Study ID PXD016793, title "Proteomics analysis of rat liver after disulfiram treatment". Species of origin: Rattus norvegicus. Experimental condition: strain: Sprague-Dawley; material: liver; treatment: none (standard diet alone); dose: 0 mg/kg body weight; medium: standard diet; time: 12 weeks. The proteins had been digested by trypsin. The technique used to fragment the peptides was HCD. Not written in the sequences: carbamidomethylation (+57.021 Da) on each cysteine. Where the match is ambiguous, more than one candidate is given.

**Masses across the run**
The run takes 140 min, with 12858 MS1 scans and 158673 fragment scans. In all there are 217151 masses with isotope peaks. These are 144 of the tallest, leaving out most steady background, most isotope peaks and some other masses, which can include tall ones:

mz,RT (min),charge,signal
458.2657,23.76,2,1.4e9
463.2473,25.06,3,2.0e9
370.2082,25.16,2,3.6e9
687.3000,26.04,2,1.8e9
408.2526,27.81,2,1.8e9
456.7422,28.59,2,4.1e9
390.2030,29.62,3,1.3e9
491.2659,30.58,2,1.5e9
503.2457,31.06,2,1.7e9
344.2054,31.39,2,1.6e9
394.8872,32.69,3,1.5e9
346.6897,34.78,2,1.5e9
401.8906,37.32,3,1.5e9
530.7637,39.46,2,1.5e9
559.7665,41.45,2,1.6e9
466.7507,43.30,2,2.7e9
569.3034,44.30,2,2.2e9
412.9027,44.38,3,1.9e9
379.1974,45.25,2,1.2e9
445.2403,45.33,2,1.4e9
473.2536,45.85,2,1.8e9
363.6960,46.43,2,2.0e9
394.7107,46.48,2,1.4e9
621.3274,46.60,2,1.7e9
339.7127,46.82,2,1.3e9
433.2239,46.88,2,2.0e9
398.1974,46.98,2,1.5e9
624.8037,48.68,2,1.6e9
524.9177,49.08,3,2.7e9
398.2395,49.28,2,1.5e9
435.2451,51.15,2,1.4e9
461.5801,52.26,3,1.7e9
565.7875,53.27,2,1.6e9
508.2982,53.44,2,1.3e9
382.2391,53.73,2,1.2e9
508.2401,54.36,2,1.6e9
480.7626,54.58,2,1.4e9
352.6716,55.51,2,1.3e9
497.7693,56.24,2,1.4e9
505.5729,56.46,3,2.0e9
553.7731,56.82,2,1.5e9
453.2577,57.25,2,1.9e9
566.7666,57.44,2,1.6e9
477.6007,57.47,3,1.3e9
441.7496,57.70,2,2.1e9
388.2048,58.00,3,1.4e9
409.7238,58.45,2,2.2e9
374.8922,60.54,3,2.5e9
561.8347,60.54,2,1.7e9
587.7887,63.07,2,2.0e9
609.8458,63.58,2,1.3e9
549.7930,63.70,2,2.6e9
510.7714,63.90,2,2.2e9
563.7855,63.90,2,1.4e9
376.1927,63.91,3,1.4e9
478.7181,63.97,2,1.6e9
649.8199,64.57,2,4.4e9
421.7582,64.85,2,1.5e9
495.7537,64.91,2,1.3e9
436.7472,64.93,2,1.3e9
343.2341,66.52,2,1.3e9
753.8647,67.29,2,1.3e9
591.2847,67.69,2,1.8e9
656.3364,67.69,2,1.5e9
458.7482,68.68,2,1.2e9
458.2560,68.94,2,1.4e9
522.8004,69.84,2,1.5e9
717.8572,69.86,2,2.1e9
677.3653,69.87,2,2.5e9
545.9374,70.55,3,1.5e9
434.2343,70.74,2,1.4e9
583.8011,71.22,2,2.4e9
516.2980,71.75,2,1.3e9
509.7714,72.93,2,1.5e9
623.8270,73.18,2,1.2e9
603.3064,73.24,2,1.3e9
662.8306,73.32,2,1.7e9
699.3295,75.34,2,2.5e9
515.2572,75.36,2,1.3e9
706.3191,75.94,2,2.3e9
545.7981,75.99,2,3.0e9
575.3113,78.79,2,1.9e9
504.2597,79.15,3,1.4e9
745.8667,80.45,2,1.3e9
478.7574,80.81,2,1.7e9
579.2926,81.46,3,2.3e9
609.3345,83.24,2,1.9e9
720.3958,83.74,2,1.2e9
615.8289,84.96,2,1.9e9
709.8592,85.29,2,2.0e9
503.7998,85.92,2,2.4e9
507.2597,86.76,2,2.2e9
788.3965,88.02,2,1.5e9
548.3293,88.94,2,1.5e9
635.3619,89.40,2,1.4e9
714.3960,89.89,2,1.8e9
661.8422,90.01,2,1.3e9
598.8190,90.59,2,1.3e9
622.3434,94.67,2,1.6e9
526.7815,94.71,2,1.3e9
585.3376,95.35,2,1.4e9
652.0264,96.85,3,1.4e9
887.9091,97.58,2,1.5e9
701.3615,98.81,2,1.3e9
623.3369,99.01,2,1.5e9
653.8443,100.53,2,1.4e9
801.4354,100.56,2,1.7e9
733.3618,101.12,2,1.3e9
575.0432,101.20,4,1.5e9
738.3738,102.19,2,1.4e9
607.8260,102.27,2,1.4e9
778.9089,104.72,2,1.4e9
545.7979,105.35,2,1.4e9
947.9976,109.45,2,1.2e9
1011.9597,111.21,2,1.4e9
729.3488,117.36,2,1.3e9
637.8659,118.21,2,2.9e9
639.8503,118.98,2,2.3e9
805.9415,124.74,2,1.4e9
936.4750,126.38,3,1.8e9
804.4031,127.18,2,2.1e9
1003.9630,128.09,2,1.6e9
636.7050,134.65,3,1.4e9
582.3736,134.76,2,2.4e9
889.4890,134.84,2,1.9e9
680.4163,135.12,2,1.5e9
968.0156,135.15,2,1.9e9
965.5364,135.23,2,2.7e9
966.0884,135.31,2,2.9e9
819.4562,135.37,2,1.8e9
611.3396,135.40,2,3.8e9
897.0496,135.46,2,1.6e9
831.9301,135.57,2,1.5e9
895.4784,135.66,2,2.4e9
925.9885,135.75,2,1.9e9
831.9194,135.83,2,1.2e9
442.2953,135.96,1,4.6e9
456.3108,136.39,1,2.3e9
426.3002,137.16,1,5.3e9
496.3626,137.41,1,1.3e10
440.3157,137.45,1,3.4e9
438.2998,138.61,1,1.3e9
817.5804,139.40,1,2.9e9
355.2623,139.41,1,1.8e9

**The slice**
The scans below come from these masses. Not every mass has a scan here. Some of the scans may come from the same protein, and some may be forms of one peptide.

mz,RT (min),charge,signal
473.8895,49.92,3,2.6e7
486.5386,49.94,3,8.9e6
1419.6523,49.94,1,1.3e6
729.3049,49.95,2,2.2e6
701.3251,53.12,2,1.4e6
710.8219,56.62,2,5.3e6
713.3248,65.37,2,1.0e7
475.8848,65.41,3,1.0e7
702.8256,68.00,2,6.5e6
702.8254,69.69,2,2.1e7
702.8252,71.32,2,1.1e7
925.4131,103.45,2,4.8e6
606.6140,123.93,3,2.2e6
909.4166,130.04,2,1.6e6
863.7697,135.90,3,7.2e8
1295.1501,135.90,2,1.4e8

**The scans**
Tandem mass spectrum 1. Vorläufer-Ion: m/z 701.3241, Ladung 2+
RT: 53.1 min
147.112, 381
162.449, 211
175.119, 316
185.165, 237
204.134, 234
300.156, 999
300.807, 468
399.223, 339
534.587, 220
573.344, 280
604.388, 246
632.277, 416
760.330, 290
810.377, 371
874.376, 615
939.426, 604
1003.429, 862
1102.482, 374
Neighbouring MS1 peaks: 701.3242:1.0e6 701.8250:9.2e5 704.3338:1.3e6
Suggested sequence: ADIVENQVM[+15.9949]D[-18.0106]NR
ID confidence: 85%
Source protein: Glutathione S-transferase Mu 1 (Gstm1, P04905)
Fragment ions:
175.119,y1
632.277,y5
760.330,y6
874.376,y7
1003.429,y8
1102.482,y9
300.156,b3
399.223,b4
810.377,y7-CH4SO
939.426,y8-CH4SO

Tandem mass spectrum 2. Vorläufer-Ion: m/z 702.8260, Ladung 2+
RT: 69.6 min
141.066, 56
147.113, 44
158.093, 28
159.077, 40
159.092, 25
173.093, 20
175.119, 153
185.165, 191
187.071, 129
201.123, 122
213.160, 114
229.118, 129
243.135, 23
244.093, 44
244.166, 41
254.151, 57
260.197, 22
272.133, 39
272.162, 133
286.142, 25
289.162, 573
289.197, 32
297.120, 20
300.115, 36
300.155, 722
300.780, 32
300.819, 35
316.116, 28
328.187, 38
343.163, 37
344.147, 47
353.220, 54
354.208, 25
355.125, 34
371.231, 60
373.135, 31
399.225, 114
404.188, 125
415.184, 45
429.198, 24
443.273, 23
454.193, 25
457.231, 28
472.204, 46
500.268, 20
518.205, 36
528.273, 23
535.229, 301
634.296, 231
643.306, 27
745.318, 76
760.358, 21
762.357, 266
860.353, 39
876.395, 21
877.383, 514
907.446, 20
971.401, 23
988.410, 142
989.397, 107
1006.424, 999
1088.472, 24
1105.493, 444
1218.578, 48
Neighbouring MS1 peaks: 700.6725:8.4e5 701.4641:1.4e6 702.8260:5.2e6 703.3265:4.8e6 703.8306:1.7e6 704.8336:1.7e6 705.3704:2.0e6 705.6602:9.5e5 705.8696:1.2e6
Compared with scan 1, the neutral mass is about 3.00 Da heavier. Recurring here: that scan's b3, b4 and y1. Shifted by that mass: that scan's y7 to 877.383, y8 to 1006.424, y9 to 1105.493.
Suggested sequence: ADIVEN[+0.9840]QVMDNR
ID confidence: 99%
Source protein: Glutathione S-transferase Mu 1 (Gstm1, P04905)
Fragment ions:
175.119,y1
289.162,y2
404.188,y3
535.229,y4
634.296,y5
762.357,y6
877.383,y7
1006.424,y8
1105.493,y9
1218.578,y10
187.071,b2
300.155,b3
399.225,b4
158.093,y1-NH3
272.133,y2-NH3
518.205,y4-NH3
860.353,y7-NH3
988.410,y8-H2O
989.397,y8-NH3
1088.472,y9-NH3
159.077,a2
272.162,a3
371.231,a4
185.165,internal IV-CO
201.123,internal DI-CO
213.160,internal IV
229.118,internal DI
244.093,internal N[+0.9840]Q
328.187,internal DIV
343.163,internal N[+0.9840]QV
344.147,internal VEN[+0.9840]
355.125,internal EN[+0.9840]Q-H2O
373.135,internal EN[+0.9840]Q
457.231,internal DIVE
472.204,internal VEN[+0.9840]Q

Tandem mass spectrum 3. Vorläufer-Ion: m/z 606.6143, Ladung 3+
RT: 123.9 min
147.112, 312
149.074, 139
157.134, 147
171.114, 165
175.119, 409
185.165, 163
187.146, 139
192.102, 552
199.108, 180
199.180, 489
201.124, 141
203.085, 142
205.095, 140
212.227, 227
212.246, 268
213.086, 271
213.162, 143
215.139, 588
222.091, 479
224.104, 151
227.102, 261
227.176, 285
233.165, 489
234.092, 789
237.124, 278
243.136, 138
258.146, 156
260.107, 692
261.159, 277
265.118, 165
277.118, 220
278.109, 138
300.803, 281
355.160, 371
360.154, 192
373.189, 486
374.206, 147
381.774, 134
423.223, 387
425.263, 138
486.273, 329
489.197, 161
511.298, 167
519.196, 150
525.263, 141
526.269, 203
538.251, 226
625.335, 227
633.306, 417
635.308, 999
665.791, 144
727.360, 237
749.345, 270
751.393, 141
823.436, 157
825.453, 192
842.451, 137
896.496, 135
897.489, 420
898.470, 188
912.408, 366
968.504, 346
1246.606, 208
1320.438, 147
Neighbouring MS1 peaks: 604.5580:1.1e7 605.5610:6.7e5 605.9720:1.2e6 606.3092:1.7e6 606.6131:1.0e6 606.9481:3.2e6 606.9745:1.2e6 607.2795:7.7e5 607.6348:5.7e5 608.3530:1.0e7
Suggested sequence: MQLIM[+15.9949]LCYNPDFEK
ID confidence: 99%
Source protein: Glutathione S-transferase Mu 1 (Gstm1, P04905)
Fragment ions:
147.112,y1
423.223,y3
538.251,y4
635.308,y5
749.345,y6
912.408,y7
260.107,b2
373.189,b3
486.273,b4
633.306,b5
258.146,y2-H2O
360.154,internal PDF
489.197,internal PDFE

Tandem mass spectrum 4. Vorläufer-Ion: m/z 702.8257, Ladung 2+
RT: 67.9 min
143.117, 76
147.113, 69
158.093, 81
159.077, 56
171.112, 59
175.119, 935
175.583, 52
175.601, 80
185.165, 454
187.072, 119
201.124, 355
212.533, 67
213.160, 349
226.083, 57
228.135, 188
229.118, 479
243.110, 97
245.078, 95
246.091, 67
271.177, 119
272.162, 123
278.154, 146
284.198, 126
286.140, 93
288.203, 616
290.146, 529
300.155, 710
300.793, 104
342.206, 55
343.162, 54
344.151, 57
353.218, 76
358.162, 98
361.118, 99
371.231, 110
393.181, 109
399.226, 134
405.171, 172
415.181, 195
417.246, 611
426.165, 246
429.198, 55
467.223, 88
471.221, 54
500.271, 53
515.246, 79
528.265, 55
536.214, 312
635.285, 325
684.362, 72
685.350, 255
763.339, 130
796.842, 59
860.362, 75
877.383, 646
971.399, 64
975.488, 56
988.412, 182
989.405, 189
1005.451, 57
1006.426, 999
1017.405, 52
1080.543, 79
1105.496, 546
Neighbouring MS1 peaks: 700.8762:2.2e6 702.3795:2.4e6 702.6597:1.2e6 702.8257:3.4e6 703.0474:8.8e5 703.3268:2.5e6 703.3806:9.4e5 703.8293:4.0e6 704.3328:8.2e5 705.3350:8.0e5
Same precursor as scan 2, but 2 min earlier. A modification may sit on another residue here, which would move the fragments between the two sites. Shared peaks include that scan's b2, b3, b4, y1, y7, y8 and y9.
Suggested sequence: ADIVENQVMDN[+0.9840]R
ID confidence: 99%
Source protein: Glutathione S-transferase Mu 1 (Gstm1, P04905)
Fragment ions:
175.119,y1
290.146,y2
405.171,y3
536.214,y4
635.285,y5
763.339,y6
877.383,y7
1006.426,y8
1105.496,y9
187.072,b2
300.155,b3
399.226,b4
528.265,b5
158.093,y1-NH3
860.362,y7-NH3
988.412,y8-H2O
989.405,y8-NH3
159.077,a2
272.162,a3
371.231,a4
500.271,a5
185.165,internal IV-CO
201.124,internal DI-CO
213.160,internal IV
228.135,internal QV
229.118,internal DI
243.110,internal NQ
343.162,internal VEN
471.221,internal VENQ

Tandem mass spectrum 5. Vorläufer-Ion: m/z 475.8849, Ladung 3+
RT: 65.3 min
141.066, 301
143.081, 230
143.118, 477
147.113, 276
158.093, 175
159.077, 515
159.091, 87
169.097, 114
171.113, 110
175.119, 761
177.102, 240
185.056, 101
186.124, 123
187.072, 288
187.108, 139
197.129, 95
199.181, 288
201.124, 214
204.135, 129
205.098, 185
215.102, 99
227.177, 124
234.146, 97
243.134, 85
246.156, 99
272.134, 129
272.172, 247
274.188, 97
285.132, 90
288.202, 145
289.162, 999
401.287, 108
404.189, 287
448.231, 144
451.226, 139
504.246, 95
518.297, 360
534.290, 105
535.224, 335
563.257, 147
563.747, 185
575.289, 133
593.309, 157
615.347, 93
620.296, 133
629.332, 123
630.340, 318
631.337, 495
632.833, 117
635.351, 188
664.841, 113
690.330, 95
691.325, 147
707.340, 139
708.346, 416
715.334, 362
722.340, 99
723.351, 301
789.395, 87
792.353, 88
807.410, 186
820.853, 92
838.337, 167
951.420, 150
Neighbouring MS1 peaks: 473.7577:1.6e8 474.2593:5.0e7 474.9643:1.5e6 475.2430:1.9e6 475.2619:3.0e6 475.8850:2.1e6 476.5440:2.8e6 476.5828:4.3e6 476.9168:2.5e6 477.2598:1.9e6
Against scan 2, this peptide measures about 21.00 Da heavier. Shared peaks include scan 2's b2, y1, y2, y3 and y4.
Suggested sequence: ADIVENQVMDNR with a sodium ion in place of a proton (+21.982 Da); the site is not settled
ID confidence: 90%
Source protein: Glutathione S-transferase Mu 1 (Gstm1, P04905)
Fragment ions:
175.119,y1
289.162,y2
404.189,y3
535.224,y4
563.747,y9(2+)
620.296,y10(2+)
187.072,b2
792.353,b7
158.093,y1-NH3
272.134,y2-NH3
159.077,a2

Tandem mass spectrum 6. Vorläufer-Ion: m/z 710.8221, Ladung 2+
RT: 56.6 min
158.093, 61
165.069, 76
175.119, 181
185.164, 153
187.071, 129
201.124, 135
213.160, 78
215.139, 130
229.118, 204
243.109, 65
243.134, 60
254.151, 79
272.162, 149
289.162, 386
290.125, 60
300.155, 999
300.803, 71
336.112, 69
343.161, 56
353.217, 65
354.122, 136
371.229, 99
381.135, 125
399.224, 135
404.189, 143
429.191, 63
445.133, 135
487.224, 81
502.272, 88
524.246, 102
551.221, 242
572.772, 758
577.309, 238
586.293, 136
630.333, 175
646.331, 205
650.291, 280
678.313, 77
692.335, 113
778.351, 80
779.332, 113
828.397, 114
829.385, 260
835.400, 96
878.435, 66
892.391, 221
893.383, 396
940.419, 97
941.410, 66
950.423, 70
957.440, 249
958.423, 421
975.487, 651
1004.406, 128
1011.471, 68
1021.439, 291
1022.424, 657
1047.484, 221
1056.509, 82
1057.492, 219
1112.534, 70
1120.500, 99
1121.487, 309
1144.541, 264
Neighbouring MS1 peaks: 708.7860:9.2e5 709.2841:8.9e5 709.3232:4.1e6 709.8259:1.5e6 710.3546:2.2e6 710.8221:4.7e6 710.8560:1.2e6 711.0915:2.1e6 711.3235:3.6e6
Against scan 2, the neutral mass is about 15.99 Da heavier. Recurring here: that scan's b2, b3, b4, y1, y2 and y3. Moved by the same mass: scan 2's y4 to 551.221, y5 to 650.291, y6 to 778.351, y7 to 893.383, y8 to 1022.424.
Suggested sequence: ADIVEN[+0.9840]QVM[+15.9949]DNR
ID confidence: 80%
Could also be: ADIVENQ[+0.9840]VM[+15.9949]DNR (confidence 20%)
Source protein: Glutathione S-transferase Mu 1 (Gstm1, P04905)
Fragment ions for the leading candidate:
175.119,y1
289.162,y2
404.189,y3
551.221,y4
650.291,y5
778.351,y6
893.383,y7
1022.424,y8
1121.487,y9
187.071,b2
300.155,b3
399.224,b4
158.093,y1-NH3
487.224,y4-CH4SO
586.293,y5-CH4SO
829.385,y7-CH4SO
958.423,y8-CH4SO
1004.406,y8-H2O
1057.492,y9-CH4SO
272.162,a3
371.229,a4
343.161,internal N[+0.9840]QV

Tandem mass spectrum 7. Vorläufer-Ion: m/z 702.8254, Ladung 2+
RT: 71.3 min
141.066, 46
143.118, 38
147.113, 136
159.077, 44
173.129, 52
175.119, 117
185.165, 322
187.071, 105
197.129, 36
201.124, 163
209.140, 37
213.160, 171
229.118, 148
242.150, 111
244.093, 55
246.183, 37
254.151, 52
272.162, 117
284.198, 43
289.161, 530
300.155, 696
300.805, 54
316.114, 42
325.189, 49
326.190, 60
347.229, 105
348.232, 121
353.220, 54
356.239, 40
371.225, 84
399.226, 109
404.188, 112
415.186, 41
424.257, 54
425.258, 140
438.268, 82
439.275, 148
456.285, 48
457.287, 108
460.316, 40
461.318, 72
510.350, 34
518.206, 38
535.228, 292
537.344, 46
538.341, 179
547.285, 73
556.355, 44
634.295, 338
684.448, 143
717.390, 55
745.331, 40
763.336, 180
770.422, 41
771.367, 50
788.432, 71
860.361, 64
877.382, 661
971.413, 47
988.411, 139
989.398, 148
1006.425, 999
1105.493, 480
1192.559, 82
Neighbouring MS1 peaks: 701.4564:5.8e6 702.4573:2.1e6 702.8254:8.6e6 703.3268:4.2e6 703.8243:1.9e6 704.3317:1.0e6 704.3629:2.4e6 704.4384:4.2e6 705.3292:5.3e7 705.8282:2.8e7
The same precursor as scan 4, but 3 min later. A modification may sit on another residue here, which would move the fragments between the two sites. The peaks in common include that scan's b2, b3, b4, y1, y6, y7, y8 and y9.
Suggested sequence: ADIVENQ[+0.9840]VMDNR
ID confidence: 95%
Source protein: Glutathione S-transferase Mu 1 (Gstm1, P04905)
Fragment ions:
175.119,y1
289.161,y2
404.188,y3
535.228,y4
634.295,y5
763.336,y6
877.382,y7
1006.425,y8
1105.493,y9
187.071,b2
300.155,b3
399.226,b4
518.206,y4-NH3
745.331,y6-H2O
860.361,y7-NH3
988.411,y8-H2O
989.398,y8-NH3
159.077,a2
272.162,a3
371.225,a4
185.165,internal IV-CO
201.124,internal DI-CO
213.160,internal IV
229.118,internal DI
244.093,internal EN

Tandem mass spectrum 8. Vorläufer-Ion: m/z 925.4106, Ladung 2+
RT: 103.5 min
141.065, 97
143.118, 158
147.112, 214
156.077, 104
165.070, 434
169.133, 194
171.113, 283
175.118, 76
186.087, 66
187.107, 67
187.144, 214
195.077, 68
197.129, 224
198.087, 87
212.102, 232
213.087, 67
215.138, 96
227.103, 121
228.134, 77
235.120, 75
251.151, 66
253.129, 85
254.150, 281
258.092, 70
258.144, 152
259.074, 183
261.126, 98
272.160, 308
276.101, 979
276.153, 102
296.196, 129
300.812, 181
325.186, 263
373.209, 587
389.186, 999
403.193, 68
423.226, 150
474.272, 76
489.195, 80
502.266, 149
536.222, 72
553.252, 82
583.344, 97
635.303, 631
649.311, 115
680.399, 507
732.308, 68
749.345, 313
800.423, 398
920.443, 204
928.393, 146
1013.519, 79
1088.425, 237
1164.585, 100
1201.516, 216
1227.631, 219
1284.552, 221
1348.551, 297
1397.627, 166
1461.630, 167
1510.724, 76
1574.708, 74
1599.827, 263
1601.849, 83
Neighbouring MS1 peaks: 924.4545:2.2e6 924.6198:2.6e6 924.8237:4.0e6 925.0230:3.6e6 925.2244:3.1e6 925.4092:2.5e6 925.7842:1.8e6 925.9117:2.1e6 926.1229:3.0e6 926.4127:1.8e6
Against scan 3, the neutral mass is about 31.99 Da heavier. Shared peaks include that scan's y1, y3, y5 and y6.
Suggested sequence: M[+15.9949]QLIM[+31.9898]LCYNPDFEK
ID confidence: 90%
Source protein: Glutathione S-transferase Mu 1 (Gstm1, P04905)
Fragment ions:
147.112,y1
276.153,y2
423.226,y3
635.303,y5
749.345,y6
1348.551,y10
1461.630,y11
1574.708,y12
276.101,b2
389.186,b3
502.266,b4
258.144,y2-H2O
732.308,y6-NH3
212.102,b2-CH4SO
258.092,b2-H2O
259.074,b2-NH3
325.186,b3-CH4SO
474.272,a4
489.195,internal PDFE

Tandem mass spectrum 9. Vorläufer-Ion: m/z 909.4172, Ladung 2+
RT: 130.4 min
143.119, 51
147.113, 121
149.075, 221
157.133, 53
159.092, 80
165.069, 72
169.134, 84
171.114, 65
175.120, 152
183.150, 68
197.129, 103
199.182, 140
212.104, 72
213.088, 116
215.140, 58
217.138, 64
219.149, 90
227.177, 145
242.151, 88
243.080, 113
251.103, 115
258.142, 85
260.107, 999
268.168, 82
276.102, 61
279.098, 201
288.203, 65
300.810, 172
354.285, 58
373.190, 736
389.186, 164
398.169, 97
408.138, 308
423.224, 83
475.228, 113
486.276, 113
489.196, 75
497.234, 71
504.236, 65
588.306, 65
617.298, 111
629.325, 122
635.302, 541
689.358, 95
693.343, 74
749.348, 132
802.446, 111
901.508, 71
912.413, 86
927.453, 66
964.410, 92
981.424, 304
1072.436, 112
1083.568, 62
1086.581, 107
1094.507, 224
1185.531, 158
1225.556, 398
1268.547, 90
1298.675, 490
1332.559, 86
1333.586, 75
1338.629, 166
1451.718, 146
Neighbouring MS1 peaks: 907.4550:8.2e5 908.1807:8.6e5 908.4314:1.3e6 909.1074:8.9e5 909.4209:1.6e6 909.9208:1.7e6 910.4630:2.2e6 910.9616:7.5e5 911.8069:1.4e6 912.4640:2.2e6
The same neutral mass as scan 3, at another charge, but 6 min later. The peaks in common include that scan's b2, b3, b4, y1, y3, y5, y6 and y7.
Suggested sequence: MQLIM[+15.9949]LCYNPDFEK
ID confidence: 99%
Source protein: Glutathione S-transferase Mu 1 (Gstm1, P04905)
Fragment ions:
147.113,y1
423.224,y3
635.302,y5
749.348,y6
912.413,y7
1072.436,y8
1185.531,y9
1332.559,y10
260.107,b2
373.190,b3
486.276,b4
258.142,y2-H2O
617.298,y5-H2O
243.080,b2-NH3
489.196,internal PDFE

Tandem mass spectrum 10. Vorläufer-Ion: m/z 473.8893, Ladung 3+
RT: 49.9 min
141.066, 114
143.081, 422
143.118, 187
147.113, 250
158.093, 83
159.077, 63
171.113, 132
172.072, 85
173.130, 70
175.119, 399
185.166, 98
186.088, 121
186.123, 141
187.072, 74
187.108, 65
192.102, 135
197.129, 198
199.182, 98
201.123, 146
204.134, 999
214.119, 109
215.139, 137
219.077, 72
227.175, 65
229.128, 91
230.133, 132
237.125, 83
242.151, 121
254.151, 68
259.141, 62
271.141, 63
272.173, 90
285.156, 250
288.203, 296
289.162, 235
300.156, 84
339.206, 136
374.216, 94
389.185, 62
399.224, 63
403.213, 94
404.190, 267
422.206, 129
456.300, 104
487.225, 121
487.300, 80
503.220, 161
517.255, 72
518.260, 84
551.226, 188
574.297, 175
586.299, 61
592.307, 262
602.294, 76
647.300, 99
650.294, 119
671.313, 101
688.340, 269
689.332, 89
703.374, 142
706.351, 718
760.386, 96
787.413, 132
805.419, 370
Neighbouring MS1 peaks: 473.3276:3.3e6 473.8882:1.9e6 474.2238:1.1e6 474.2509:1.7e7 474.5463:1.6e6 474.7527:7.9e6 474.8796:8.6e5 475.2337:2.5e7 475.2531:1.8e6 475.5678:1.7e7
Compared with scan 1, this peptide measures about 18.01 Da heavier. The peaks in common include that scan's b3, b4 and y1. Moved by the same mass: that scan's y5 to 650.294.
Suggested sequence: ADIVENQVM[+15.9949]DNR
ID confidence: 99%
Source protein: Glutathione S-transferase Mu 1 (Gstm1, P04905)
Fragment ions:
175.119,y1
289.162,y2
404.190,y3
551.226,y4
650.294,y5
187.072,b2
300.156,b3
399.224,b4
158.093,y1-NH3
487.225,y4-CH4SO
586.299,y5-CH4SO
159.077,a2

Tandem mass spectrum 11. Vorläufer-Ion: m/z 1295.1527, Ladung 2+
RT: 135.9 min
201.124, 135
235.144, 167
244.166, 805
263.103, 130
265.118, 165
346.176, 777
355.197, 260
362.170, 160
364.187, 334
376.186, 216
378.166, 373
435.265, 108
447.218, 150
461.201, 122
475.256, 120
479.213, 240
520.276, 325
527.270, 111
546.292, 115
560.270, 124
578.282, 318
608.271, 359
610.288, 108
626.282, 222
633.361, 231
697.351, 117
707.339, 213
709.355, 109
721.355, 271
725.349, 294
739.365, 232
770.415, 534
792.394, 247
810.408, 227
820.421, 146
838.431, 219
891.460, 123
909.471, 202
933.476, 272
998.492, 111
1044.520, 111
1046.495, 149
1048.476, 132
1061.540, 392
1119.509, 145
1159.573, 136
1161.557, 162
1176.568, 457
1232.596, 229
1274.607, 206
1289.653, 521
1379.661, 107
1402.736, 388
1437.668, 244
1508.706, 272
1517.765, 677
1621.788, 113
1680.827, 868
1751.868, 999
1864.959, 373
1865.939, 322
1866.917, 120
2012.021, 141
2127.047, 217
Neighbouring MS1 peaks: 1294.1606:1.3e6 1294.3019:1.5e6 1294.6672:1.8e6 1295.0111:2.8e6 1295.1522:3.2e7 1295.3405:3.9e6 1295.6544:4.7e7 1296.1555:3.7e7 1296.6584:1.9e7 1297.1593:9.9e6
Suggested sequence: VTYVDFLAYDILDQYHIFEPK
ID confidence: 99%
Source protein: Glutathione S-transferase Mu 1 (Gstm1, P04905)
Fragment ions:
244.166,y2
520.276,y4
633.361,y5
770.415,y6
933.476,y7
1061.540,y8
1176.568,y9
1289.653,y10
1402.736,y11
1517.765,y12
1680.827,y13
1751.868,y14
1864.959,y15
2012.021,y16
2127.047,y17
201.124,b2
364.187,b3
578.282,b5
725.349,b6
838.431,b7
909.471,b8
355.197,y3-H2O
1044.520,y8-NH3
346.176,b3-H2O
560.270,b5-H2O
707.339,b6-H2O
820.421,b7-H2O
891.460,b8-H2O
697.351,a6
263.103,internal DF
265.118,internal TY
362.170,internal VDF
376.186,internal DFL
378.166,internal YVD
475.256,internal VDFL
479.213,internal TYVD

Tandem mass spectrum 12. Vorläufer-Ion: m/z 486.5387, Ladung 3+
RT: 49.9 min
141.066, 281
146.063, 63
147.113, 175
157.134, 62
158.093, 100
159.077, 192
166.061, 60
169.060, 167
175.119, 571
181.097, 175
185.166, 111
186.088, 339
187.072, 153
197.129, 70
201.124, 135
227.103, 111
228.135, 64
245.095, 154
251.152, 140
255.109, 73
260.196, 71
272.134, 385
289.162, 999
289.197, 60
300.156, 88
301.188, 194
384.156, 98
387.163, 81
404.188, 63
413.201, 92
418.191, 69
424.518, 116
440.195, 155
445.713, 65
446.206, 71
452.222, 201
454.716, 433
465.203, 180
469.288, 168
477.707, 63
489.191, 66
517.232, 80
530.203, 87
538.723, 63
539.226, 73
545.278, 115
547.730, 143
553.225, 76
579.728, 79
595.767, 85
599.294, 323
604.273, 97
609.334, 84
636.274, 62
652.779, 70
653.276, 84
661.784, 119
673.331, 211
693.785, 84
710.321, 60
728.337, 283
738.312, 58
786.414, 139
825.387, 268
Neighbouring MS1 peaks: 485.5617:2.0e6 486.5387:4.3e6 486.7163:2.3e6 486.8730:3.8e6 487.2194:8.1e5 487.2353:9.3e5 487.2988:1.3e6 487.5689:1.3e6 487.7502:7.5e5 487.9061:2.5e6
Against scan 10, this peptide measures about 37.95 Da heavier. The peaks in common include that scan's b2, b3, y1, y2 and y3.
Suggested sequence: ADIVENQVM[+15.9949]DNR and a calcium ion in place of two protons (+37.947 Da), position not fixed by the fragments
ID confidence: 90%
Source protein: Glutathione S-transferase Mu 1 (Gstm1, P04905)
Fragment ions:
175.119,y1
289.162,y2
404.188,y3
530.203,y8(2+)
579.728,y9(2+)
636.274,y10(2+)
424.518,y10(3+)
693.785,y11(2+)
187.072,b2
300.156,b3
158.093,y1-NH3
272.134,y2-NH3
387.163,y3-NH3
547.730,y9-CH4SO(2+)
604.273,y10-CH4SO(2+)
661.784,y11-CH4SO(2+)
169.060,b2-H2O
159.077,a2
465.203,prec-CH4SO(3+)

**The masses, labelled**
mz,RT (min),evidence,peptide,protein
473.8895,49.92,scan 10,ADIVENQVM[+15.9949]DNR,Gstm1
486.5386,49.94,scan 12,ADIVENQVM[+15.9949]DNR with a calcium ion in place of two protons (+37.947 Da) (unlocalised),Gstm1
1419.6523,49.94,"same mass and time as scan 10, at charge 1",ADIVENQVM[+15.9949]DNR,Gstm1
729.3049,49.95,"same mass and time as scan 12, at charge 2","ADIVENQVM[+15.9949]DNR, carrying a calcium ion in place of two protons (+37.947 Da) at an undetermined site",Gstm1
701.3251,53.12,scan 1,ADIVENQVM[+15.9949]D[-18.0106]NR,Gstm1
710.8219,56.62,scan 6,ADIVEN[+0.9840]QVM[+15.9949]DNR (site uncertain),Gstm1
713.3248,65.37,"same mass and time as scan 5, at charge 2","ADIVENQVMDNR plus a sodium ion in place of a proton (+21.982 Da), site not determined",Gstm1
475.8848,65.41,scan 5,"ADIVENQVMDNR, carrying a sodium ion in place of a proton (+21.982 Da) at an undetermined site",Gstm1
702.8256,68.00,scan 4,ADIVENQVMDN[+0.9840]R,Gstm1
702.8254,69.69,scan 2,ADIVEN[+0.9840]QVMDNR,Gstm1
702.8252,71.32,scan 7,ADIVENQ[+0.9840]VMDNR,Gstm1
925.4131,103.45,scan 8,M[+15.9949]QLIM[+31.9898]LCYNPDFEK,Gstm1
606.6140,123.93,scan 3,MQLIM[+15.9949]LCYNPDFEK,Gstm1
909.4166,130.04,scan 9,MQLIM[+15.9949]LCYNPDFEK,Gstm1
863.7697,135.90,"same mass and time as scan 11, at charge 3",VTYVDFLAYDILDQYHIFEPK,Gstm1
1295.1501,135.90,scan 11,VTYVDFLAYDILDQYHIFEPK,Gstm1

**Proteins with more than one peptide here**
- Scans 1, 2, 3, 4, 5, 6, 7, 8, 9, 10, 11 and 12: 3 peptides of Glutathione S-transferase Mu 1 (Gstm1, P04905). These scans cover residues 97-122 and 153-173 of its 218 residues.